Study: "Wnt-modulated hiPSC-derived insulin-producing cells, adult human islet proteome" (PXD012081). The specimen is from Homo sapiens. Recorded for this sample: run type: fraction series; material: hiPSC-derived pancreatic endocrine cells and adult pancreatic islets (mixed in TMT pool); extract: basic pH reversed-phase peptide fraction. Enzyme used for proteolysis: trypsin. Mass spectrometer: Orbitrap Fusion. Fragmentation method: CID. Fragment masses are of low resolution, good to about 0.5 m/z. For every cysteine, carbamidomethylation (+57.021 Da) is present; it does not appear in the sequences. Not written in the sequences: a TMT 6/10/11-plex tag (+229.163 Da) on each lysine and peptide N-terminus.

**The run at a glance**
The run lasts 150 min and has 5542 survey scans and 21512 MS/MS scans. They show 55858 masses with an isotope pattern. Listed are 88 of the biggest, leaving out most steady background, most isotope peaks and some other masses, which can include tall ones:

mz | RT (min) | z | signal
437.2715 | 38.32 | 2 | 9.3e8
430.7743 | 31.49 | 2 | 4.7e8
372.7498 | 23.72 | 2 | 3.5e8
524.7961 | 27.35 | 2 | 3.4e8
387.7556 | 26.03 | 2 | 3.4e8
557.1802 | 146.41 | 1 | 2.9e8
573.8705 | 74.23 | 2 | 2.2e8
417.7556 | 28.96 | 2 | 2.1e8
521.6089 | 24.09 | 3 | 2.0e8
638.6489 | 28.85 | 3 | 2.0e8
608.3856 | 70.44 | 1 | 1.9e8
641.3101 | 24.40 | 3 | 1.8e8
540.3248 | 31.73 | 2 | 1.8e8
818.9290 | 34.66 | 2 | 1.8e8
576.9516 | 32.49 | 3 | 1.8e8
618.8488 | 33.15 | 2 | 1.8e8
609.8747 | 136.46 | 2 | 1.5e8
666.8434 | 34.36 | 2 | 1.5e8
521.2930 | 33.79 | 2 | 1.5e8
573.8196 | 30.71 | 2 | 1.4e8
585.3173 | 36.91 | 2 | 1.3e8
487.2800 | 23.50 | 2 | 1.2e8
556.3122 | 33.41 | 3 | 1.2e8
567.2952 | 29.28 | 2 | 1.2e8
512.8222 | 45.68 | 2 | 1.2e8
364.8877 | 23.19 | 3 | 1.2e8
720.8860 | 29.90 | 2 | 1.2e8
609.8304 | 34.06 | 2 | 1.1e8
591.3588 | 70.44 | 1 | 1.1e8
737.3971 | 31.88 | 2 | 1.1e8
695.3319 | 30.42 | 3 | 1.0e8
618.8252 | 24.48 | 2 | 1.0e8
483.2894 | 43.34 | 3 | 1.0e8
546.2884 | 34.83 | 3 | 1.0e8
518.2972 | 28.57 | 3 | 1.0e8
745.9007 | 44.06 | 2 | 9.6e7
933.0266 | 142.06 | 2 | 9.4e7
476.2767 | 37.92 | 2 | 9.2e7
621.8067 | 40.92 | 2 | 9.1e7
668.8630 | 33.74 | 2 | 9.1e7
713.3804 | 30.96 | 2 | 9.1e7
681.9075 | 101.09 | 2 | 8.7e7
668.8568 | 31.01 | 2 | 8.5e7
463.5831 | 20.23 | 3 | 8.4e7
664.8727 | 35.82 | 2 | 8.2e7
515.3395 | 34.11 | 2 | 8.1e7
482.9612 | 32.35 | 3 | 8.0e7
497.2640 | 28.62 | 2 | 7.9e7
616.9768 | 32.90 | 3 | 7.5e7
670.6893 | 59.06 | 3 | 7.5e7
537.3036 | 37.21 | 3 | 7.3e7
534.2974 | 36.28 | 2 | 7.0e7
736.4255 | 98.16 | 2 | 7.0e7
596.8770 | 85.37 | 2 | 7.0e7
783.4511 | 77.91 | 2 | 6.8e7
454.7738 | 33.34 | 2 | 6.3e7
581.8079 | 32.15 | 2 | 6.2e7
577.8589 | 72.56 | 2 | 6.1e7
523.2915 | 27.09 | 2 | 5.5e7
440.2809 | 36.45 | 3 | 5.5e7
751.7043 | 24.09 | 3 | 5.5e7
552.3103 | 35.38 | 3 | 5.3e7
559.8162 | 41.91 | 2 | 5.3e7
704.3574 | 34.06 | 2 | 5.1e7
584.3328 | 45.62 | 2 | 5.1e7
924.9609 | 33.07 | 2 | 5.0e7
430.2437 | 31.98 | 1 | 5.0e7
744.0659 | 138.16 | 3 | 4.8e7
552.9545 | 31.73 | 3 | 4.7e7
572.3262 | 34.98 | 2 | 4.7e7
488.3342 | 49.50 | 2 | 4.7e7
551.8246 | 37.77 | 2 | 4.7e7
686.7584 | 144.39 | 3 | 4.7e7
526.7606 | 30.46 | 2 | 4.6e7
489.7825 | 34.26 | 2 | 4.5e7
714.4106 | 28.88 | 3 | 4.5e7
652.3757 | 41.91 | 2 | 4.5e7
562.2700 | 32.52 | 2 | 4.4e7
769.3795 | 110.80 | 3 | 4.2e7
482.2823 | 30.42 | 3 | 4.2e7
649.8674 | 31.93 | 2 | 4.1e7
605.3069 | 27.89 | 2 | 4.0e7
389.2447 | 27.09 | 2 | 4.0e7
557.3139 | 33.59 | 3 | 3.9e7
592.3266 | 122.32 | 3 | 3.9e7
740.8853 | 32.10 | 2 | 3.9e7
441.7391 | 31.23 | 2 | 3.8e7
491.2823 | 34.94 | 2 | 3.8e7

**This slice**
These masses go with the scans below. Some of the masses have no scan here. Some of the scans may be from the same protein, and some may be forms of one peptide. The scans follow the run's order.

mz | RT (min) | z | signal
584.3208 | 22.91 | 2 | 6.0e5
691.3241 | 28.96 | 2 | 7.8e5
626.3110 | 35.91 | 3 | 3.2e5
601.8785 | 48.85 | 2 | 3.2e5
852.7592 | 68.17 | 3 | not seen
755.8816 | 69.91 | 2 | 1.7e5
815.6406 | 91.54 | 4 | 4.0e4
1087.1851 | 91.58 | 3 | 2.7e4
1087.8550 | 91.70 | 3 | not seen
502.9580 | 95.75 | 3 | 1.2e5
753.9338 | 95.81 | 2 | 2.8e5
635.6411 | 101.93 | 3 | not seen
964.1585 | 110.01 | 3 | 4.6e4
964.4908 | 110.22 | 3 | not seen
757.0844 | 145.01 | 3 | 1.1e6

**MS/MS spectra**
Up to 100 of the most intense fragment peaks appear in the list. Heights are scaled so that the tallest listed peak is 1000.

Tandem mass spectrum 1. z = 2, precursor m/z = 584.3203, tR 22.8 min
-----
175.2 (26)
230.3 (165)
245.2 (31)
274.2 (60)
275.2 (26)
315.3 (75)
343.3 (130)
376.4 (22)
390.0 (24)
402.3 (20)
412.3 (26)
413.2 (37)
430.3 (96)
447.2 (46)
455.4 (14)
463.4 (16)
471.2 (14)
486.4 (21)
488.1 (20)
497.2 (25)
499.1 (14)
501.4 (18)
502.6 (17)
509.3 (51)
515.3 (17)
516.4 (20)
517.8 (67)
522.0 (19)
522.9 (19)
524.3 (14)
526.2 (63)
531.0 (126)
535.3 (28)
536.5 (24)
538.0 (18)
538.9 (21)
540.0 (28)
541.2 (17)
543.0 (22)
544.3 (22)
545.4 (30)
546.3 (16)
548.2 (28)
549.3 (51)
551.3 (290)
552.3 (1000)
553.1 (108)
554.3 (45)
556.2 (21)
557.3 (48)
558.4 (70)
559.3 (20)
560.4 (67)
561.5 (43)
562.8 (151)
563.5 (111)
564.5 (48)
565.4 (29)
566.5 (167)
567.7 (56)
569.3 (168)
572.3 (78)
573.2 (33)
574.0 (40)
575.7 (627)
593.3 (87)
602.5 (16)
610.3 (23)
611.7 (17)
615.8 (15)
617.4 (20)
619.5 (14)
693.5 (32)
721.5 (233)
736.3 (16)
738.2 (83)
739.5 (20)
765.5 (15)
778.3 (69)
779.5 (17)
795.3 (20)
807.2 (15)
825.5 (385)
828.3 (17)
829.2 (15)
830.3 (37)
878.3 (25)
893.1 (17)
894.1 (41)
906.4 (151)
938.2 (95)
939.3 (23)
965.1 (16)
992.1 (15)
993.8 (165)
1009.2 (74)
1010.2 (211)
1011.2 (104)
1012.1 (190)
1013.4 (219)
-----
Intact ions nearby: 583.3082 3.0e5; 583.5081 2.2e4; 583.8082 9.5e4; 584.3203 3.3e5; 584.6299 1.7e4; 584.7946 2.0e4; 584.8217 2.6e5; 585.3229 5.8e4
Peak labels: y1 +R 175.2, y4 +GQS 447.2, y6 +YQ 738.2, y7 +S 825.5, b1 +L 343.3, b2 +S 430.3, b3 +Y 593.3, b4 +Q 721.5, b6 +GQ 906.4, b7 +S 993.8, y2-17 245.2, y5-18 557.3, b2-18 412.3, a1 315.3, a4 693.5, precursor-18^2 575.7
Candidate: LSYQGQSR
Conf.: 0.99
Protein: Specifically androgen-regulated gene protein (SARG, Q9BW04)

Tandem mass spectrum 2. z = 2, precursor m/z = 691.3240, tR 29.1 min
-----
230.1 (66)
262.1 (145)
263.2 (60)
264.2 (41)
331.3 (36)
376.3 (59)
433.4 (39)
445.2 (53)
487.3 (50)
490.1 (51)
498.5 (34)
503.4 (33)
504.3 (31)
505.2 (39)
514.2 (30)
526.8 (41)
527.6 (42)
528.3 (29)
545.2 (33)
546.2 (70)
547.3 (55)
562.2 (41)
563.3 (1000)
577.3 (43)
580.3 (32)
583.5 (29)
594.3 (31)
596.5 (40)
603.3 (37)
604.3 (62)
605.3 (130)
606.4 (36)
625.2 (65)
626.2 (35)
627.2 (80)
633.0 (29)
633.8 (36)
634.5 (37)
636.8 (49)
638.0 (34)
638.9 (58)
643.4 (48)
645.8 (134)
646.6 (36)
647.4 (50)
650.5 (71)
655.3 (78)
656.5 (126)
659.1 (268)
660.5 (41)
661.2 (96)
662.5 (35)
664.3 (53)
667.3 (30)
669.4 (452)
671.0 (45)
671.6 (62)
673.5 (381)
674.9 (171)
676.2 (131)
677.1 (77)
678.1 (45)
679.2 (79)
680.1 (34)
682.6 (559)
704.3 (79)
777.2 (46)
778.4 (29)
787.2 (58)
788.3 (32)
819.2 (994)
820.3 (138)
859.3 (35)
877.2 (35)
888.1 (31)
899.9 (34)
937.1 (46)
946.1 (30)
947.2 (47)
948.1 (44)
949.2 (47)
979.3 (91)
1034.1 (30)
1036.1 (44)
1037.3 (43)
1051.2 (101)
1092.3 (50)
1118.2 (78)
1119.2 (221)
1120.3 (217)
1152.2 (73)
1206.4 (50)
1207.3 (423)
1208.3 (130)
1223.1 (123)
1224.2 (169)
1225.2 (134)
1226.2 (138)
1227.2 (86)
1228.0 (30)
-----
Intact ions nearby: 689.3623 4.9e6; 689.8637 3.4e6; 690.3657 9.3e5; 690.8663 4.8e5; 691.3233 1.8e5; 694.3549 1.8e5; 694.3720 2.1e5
Peak labels: y4 563.3, y6 +VD 777.2, y8 +NC 1051.2, b2 +TN 445.2, b3 +C 605.3, b4 +V 704.3, b5 +D 819.2, b6 +C 979.3, b7 +L 1092.3, b8 +D 1207.3, y4-18 545.2, y5-17 661.2, a3 577.3, a4 676.2, precursor-18^2 682.6, b3 isotope 606.4, y6 isotope 778.4, b5 isotope 820.3, b8 isotope 1208.3
Candidate: TNCVDCLDR
Conf.: 0.99
Protein: Polyphosphoinositide phosphatase (FIG4, Q92562)

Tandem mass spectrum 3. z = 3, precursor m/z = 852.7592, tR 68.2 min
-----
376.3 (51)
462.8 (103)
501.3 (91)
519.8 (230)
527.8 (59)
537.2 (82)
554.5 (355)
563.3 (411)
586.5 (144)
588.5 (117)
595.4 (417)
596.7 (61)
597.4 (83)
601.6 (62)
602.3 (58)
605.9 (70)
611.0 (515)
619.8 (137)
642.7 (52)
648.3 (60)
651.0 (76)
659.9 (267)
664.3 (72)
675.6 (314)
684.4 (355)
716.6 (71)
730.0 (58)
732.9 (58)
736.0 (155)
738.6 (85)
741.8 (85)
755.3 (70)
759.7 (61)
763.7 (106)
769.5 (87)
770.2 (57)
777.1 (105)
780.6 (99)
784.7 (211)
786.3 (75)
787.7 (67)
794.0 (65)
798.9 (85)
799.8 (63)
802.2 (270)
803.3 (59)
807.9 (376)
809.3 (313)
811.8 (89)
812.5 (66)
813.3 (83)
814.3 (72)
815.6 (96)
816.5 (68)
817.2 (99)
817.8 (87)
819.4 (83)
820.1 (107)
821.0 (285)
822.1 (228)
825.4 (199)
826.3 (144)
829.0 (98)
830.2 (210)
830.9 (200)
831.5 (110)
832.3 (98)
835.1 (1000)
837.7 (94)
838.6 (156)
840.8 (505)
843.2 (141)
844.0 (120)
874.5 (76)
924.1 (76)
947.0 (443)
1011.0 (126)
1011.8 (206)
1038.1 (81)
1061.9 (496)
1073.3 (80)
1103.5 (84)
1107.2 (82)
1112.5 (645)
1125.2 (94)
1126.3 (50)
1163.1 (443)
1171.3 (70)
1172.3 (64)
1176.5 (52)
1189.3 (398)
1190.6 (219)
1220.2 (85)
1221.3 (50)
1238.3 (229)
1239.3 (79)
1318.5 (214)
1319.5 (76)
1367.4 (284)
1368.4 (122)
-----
Peak labels: y6 664.3, y9 +PAK 1189.3, y9^2 595.4, y10 +E 1318.5, y10^2 659.9, y13^2 +NSI 817.2, b3 +DGV 501.3, b4 +M(+15.99) 648.3, b5 +E 777.1, b6 +M(+15.99) 924.1, b7 +N 1038.1, b8 +S 1125.2, b9 +I 1238.3, b9^2 619.8, b10 +E 1367.4, b10^2 684.4, b13^2 +PAK 947.0, b14^2 +E 1011.8, b15^2 +T 1061.9, b16^2 +T 1112.5, b17^2 +T 1163.1, b18^2 +N 1220.2, b16-18^2 1103.5, b8 isotope 1126.3, b9 isotope 1239.3, y10 isotope 1319.5, b10 isotope 1368.4
Candidate: DGVM(+15.99)EM(+15.99)NSIEPAKETTTNV
Conf.: 0.99
Protein: Solute carrier family 2, facilitated glucose transporter member 3 (SLC2A3, P11169)

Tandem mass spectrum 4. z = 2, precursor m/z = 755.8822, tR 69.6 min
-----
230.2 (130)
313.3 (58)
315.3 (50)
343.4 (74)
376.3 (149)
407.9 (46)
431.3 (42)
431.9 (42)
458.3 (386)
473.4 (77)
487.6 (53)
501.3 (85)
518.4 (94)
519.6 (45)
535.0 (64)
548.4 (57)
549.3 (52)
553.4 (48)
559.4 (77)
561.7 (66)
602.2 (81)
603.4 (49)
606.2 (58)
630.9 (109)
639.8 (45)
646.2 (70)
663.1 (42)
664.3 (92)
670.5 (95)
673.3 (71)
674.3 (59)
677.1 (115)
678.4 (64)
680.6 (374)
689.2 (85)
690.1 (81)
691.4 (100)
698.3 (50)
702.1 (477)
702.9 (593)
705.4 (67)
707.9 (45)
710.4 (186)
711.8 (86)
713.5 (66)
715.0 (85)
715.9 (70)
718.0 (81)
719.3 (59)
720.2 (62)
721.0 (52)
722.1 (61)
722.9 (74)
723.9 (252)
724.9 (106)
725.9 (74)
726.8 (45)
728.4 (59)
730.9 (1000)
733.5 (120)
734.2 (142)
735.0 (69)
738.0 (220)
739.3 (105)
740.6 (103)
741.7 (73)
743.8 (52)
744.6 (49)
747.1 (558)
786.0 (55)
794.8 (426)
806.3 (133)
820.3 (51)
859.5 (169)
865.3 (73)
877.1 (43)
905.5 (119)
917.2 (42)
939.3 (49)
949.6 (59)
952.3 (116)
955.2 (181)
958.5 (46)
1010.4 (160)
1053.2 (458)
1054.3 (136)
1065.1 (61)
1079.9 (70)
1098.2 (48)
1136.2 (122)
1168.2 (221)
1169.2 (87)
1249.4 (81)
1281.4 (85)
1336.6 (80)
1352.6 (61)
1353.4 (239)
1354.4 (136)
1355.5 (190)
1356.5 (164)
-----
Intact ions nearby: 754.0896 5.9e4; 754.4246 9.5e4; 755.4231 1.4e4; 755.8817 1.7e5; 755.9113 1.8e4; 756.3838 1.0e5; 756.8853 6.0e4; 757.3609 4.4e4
Peak labels: y5 606.2, y7 +CV 865.3, y8 +S 952.3, y9 +T 1053.2, y10 +D 1168.2, b2 +ID 458.3, b4 +TS 646.2, b5 +C 806.3, b6 +V 905.5, b7 +C 1065.1, b8 +A 1136.2, b9 +L 1249.4, b10 +S 1336.6, precursor-18^2 747.1, y9 isotope 1054.3, y10 isotope 1169.2
Candidate: IDTSCVCALSR
Conf.: 0.99
Protein: Neurotrophin-3 (NTF3, P20783)

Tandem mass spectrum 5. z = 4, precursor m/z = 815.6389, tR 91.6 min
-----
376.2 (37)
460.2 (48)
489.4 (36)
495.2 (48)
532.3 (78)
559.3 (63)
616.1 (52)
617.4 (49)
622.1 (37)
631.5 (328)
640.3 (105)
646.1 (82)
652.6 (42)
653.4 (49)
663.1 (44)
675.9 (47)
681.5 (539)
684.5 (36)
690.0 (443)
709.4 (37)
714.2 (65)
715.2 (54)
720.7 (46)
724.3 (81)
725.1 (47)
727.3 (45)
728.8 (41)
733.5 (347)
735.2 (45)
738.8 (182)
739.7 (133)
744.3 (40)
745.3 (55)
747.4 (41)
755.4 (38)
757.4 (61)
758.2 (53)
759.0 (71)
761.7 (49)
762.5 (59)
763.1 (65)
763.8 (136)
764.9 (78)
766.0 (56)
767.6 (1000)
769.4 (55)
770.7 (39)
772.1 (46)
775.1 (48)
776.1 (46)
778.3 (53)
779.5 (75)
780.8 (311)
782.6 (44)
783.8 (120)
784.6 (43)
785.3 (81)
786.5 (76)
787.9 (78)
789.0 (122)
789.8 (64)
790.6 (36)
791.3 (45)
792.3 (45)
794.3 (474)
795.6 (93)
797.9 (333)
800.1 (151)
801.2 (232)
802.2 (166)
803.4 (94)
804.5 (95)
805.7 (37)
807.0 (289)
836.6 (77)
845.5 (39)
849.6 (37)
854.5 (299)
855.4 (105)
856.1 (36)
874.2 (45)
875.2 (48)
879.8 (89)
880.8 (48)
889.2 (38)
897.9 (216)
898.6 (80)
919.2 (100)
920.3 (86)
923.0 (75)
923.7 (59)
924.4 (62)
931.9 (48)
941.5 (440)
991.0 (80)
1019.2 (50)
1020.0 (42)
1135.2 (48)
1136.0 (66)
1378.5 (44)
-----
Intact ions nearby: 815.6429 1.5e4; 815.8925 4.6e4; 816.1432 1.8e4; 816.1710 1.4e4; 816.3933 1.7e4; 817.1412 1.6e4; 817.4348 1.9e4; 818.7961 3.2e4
Peak labels: y2 +KR 532.3, y11^2 681.5, y12^2 +D 738.8, y13^2 +G 767.6, y15^2 +SS 854.5, y16^2 +S 897.9, y17^2 +S 941.5, y18^2 +V 991.0, b4 646.1, b10^2 640.3, b11 +V 1378.5, b11^2 690.0, b5 or b12^2 733.5
Candidate: SEEASWSESGVSSSSGDGPFAGGEVDKR
Conf.: 0.98
Protein: GRIP and coiled-coil domain-containing protein 1 (GCC1, Q96CN9)

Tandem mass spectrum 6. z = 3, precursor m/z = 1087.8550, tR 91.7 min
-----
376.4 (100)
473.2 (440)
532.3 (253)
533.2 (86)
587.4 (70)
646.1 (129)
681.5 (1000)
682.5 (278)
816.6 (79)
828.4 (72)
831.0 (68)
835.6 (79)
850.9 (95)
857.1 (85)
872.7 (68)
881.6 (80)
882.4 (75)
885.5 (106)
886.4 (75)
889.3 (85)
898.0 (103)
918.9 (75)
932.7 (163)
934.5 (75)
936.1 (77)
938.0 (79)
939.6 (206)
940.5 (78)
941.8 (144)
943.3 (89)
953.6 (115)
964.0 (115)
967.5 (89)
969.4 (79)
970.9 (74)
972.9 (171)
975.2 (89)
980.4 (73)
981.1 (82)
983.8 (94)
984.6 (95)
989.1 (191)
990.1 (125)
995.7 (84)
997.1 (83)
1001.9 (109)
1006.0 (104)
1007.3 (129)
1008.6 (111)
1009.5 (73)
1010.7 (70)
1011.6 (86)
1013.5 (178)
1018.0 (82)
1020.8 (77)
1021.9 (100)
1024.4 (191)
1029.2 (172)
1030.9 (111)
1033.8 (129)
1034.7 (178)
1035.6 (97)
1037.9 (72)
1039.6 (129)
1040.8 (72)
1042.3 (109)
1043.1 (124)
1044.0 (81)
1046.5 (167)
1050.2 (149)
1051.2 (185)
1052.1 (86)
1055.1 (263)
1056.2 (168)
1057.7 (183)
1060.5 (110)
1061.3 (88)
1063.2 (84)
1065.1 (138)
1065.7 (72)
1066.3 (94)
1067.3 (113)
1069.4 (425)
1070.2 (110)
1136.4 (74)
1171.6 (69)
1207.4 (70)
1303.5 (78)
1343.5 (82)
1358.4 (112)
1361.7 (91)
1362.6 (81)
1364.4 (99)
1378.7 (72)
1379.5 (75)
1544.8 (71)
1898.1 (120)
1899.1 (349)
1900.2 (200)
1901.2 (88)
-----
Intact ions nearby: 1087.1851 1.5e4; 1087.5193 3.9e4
Peak labels: y2 +KR 532.3, y8 1060.5, y11 +GPF 1361.7, y11^2 681.5, y16^2 898.0, y17^2 +S 941.8, y20^2 +SGV 1063.2, y25^2 1343.5, b11 1378.7, b17 1899.1, b18-18^2 969.4, b19-18^2 1018.0, y6 or y17-18^2 932.7, y2 isotope 533.2, y11 isotope 1362.6, b17 isotope 1900.2
Candidate: SEEASWSESGVSSSSGDGPFAGGEVDKR isolated at M+2
Conf.: 0.85
Next best: something unlisted (prob. 0.15)
Protein: GRIP and coiled-coil domain-containing protein 1 (GCC1, Q96CN9)

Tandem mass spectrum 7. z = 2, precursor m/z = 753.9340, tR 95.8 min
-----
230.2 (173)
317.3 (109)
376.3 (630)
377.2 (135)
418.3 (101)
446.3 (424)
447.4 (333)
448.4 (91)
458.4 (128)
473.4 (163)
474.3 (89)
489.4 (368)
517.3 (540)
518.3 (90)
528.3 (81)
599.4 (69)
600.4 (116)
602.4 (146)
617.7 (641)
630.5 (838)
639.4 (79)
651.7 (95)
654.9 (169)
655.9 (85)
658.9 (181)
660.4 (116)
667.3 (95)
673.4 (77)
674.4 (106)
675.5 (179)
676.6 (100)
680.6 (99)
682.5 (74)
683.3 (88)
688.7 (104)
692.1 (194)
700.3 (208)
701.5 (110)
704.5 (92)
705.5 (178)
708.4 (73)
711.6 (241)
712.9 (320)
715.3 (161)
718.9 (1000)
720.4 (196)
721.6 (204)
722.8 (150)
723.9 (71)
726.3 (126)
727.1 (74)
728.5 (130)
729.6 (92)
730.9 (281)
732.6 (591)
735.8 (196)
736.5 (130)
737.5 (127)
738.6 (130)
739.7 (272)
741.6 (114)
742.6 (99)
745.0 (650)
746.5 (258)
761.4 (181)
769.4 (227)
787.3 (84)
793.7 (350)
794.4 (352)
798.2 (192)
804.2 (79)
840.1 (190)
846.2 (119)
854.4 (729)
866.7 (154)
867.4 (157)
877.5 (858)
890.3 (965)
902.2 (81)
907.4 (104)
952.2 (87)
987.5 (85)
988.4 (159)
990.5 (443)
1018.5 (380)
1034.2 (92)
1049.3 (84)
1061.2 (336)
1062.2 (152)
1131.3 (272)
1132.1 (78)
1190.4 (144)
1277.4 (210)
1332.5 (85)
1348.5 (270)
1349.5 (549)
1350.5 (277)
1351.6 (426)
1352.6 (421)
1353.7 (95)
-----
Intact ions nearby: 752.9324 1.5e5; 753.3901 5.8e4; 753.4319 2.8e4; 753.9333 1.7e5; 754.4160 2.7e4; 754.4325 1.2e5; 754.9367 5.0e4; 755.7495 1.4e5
Peak labels: y1 +K 376.3, y2 +L 489.4, y4 +EQ 746.5, y5 +M 877.5, y6 +I 990.5, b1 +S 317.3, b2 +E 446.3, b3 +A 517.3, b4 +I 630.5, b5 +M 761.4, b7 +EQ 1018.5, y3-18 599.4, y3-17 600.4, y4-18 728.5, a2 418.3, a4 602.4, precursor-18^2 745.0, y1 isotope 377.2, b3 isotope 518.3
Candidate: SEAIMEQLK
Conf.: 0.99
Protein: Inhibitor of nuclear factor kappa-B kinase-interacting protein (IKBIP, Q70UQ0)

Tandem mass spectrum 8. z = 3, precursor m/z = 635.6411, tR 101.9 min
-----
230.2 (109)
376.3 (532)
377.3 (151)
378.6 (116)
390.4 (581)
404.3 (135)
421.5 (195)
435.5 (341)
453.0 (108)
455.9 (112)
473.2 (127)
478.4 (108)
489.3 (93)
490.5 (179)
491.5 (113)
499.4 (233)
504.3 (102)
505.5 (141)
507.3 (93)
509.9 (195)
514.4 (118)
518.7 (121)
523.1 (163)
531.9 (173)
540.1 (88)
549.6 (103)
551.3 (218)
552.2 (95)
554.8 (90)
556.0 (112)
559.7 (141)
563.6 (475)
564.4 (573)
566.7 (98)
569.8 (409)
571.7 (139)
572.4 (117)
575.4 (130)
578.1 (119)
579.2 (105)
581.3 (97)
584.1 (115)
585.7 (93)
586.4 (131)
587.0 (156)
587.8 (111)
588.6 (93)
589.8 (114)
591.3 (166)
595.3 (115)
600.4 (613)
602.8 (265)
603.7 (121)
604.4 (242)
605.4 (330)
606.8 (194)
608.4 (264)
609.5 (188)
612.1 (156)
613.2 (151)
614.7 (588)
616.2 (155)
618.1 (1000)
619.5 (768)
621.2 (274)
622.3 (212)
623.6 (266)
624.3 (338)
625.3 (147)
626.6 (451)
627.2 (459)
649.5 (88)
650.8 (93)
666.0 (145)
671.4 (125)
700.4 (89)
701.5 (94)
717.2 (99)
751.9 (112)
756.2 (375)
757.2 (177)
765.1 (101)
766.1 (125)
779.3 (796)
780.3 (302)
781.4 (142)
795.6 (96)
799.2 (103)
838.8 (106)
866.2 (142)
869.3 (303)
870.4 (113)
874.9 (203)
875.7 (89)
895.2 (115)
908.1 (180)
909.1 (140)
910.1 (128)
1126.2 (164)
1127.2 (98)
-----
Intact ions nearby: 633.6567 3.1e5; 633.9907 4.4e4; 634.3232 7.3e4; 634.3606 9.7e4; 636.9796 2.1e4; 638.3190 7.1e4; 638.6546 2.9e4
Peak labels: y4 404.3, y5 +F 551.3, y7 +PM 779.3, y7^2 390.4, y9^2 +QE 518.7, y10^2 +I 575.4, y13^2 +YTD 765.1, b2 +M(+15.99)Y 540.1, b4 +TD 756.2, b5 +I 869.3, b7^2 +QE 563.6, y5 isotope 552.2, b4 isotope 757.2, y7 isotope 780.3, b5 isotope 870.4
Candidate: M(+15.99)YTDIQEPMFSAAR
Conf.: 0.99
Protein: Ubiquilin-4 (UBQLN4, Q9NRR5)

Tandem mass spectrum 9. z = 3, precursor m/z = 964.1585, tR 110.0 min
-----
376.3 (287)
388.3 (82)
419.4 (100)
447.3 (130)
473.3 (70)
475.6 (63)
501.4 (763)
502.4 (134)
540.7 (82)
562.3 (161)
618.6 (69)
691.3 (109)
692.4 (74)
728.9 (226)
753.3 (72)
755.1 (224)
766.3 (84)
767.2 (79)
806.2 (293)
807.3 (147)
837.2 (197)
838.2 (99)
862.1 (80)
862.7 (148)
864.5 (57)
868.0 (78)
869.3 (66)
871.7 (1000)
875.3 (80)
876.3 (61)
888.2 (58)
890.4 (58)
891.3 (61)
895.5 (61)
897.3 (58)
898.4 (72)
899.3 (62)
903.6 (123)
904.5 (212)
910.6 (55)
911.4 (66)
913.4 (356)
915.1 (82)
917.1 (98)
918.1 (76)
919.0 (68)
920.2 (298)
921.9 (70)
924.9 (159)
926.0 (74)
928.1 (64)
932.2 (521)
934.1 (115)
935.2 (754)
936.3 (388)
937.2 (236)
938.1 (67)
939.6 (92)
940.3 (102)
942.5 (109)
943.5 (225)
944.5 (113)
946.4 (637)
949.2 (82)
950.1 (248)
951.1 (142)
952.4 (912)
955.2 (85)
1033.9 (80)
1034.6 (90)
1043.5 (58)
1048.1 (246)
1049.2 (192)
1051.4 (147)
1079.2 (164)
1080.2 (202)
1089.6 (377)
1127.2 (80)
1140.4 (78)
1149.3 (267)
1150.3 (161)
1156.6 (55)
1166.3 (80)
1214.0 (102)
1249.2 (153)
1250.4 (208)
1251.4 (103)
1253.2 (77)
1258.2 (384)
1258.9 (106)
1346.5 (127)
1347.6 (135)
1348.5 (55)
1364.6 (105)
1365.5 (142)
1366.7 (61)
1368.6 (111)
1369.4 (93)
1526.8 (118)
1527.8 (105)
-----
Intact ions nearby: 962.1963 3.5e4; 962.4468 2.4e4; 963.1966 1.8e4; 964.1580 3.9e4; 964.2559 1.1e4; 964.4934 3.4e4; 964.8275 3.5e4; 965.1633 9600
Peak labels: y2 +AK 447.3, y3 +D 562.3, y4 +E 691.3, y5 +D 806.2, y6 +E 935.2, y7 +I 1048.1, y8 +T 1149.3, y9 +T 1250.4, y10 +N 1364.6, b3 +GTL 501.4, b6 +PPA 766.3, b7 +A 837.2, b9 +LE 1079.2, b10 +S 1166.3, b12 +SD 1368.6, b14 +SA 1526.8, b16^2 +NT 871.7, b17^2 +T 921.9, b23^2 1258.2, y6-18 917.1, y10-18 1346.5, y15-18^2 897.3, b8-18 932.2, b19-18^2 1033.9, b3 isotope 502.4, y5 isotope 807.3, b7 isotope 838.2, y6 isotope 936.3, y7 isotope 1049.2, y8 isotope 1150.3, y9 isotope 1251.4, b14 isotope 1527.8
Candidate: GTLPPAALESSDSANTTIEDEDAK
Conf.: 0.99
Protein: Isoform 2 of Calcium/calmodulin-dependent protein kinase type II subunit beta (CAMK2B, Q13554-3)

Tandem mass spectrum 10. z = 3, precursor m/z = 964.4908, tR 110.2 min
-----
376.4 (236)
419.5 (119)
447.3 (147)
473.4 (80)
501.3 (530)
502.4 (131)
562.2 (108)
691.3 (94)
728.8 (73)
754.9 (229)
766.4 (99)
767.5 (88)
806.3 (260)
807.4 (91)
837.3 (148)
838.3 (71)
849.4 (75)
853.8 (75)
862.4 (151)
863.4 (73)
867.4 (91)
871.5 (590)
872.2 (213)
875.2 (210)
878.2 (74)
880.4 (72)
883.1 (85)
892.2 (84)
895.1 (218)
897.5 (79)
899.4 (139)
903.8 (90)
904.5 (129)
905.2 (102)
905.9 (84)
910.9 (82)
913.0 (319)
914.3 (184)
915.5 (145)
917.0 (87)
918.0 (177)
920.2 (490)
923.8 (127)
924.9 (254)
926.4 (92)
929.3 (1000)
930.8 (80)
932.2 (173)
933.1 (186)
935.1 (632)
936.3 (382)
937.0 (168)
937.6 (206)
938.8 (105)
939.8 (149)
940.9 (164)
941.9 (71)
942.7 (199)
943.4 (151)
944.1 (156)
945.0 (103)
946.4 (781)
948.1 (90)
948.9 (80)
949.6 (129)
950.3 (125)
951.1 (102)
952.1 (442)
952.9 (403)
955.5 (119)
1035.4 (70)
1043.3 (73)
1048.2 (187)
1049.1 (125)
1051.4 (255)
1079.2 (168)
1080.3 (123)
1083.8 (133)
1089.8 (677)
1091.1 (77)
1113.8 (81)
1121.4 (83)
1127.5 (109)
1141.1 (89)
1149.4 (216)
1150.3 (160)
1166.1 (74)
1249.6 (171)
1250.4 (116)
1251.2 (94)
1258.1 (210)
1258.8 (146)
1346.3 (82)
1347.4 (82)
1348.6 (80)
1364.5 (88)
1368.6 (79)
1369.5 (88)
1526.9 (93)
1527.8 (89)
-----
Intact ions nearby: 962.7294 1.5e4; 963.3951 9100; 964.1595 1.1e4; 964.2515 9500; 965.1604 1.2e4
Peak labels: y2 +AK 447.3, y3 +D 562.2, y4 +E 691.3, y5 +D 806.3, y6 +E 935.1, y7 +I 1048.2, y8 +T 1149.4, y10 +NT 1364.5, b3 +GTL 501.3, b6 +PPA 766.4, b7 +A 837.3, b8 +L 950.3, b12 1368.6, b13^2 +S 728.8, b16^2 +ANT 871.5, b19^2 +TIE 1043.3, b23^2 1258.1, y14-18^2 853.8, b17-18^2 913.0, b3 isotope 502.4, y5 isotope 807.4, b7 isotope 838.3, y6 isotope 936.3, y7 isotope 1049.1, y8 isotope 1150.3
Candidate: GTLPPAALESSDSANTTIEDEDAK isolated at M+1
Conf.: 0.98
Protein: Isoform 2 of Calcium/calmodulin-dependent protein kinase type II subunit beta (CAMK2B, Q13554-3)

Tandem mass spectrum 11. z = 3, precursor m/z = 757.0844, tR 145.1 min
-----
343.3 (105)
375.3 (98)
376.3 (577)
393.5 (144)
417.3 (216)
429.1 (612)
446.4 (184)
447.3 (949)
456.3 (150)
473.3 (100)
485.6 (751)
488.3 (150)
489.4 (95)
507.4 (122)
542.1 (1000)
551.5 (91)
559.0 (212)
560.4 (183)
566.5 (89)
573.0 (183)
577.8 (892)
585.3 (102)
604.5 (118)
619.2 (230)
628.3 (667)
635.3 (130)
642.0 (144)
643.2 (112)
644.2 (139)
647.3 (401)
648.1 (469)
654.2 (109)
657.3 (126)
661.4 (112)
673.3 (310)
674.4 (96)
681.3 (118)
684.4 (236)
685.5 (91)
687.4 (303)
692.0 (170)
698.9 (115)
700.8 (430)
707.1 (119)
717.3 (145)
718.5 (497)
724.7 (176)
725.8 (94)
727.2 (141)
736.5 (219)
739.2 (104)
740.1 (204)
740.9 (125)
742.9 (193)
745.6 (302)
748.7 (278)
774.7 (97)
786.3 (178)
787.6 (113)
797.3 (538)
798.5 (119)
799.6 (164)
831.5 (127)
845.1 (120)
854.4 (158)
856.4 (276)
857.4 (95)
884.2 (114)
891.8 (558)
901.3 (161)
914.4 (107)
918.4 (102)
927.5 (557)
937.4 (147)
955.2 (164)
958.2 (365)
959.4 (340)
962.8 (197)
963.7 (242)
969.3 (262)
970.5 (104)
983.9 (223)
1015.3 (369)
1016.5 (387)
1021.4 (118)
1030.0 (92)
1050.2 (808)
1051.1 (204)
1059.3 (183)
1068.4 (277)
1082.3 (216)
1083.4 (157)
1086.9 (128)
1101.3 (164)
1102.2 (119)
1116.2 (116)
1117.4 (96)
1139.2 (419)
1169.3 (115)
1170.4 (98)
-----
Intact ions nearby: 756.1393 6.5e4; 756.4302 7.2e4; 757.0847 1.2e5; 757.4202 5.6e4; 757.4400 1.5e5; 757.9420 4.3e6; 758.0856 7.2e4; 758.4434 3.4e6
Peak labels: y4 488.3, y6 +NA 673.3, y7 +I 786.3, y8 +D 901.3, y9 +G 958.2, y10 +G 1015.3, y14^2 707.1, b4 657.3, b6 +QA 856.4, b7 +L 969.3, b8 +I 1082.3, b10^2 +AT 628.3, b16^2 891.8, b17^2 +A 927.5, b11-18^2 647.3, y5 or y11^2 559.0, y6 isotope 674.4, b6 isotope 857.4, b7 isotope 970.5, b8 isotope 1083.4
Candidate: EANLQALIATGGDINAAIER
Conf.: 0.99
Protein: Ubiquilin-4 (UBQLN4, Q9NRR5) (or a close relative)

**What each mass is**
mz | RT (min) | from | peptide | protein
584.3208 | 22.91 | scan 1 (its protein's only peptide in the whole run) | LSYQGQSR | SARG (rests on one peptide)
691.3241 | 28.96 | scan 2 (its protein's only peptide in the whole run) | TNCVDCLDR | FIG4 (rests on one peptide)
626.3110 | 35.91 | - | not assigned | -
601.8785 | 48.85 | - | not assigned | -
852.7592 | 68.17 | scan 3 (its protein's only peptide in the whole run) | DGVM(+15.99)EM(+15.99)NSIEPAKETTTNV | SLC2A3 (rests on one peptide)
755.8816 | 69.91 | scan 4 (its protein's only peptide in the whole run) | IDTSCVCALSR | NTF3 (rests on one peptide)
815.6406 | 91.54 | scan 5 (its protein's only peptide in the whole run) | SEEASWSESGVSSSSGDGPFAGGEVDKR | GCC1 (rests on one peptide)
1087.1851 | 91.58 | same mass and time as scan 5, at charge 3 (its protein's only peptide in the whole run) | SEEASWSESGVSSSSGDGPFAGGEVDKR | GCC1 (rests on one peptide)
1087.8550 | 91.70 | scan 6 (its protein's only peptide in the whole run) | SEEASWSESGVSSSSGDGPFAGGEVDKR isolated at M+2 | GCC1 (rests on one peptide)
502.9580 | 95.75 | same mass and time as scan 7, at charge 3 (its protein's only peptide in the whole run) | SEAIMEQLK | IKBIP (rests on one peptide)
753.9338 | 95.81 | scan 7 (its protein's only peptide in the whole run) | SEAIMEQLK | IKBIP (rests on one peptide)
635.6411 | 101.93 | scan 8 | M(+15.99)YTDIQEPMFSAAR | UBQLN4
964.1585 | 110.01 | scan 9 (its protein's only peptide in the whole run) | GTLPPAALESSDSANTTIEDEDAK | CAMK2B (rests on one peptide)
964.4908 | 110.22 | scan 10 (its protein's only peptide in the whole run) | GTLPPAALESSDSANTTIEDEDAK isolated at M+1 | CAMK2B (rests on one peptide)
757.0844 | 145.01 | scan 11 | EANLQALIATGGDINAAIER | UBQLN4 (or a close relative)

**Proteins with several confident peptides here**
- Scans 8 and 11: 2 peptides of Ubiquilin-4 (UBQLN4, Q9NRR5). These scans cover residues 285-298 and 575-594 of its 601 residues. 1 of the peptides could also come from a close relative.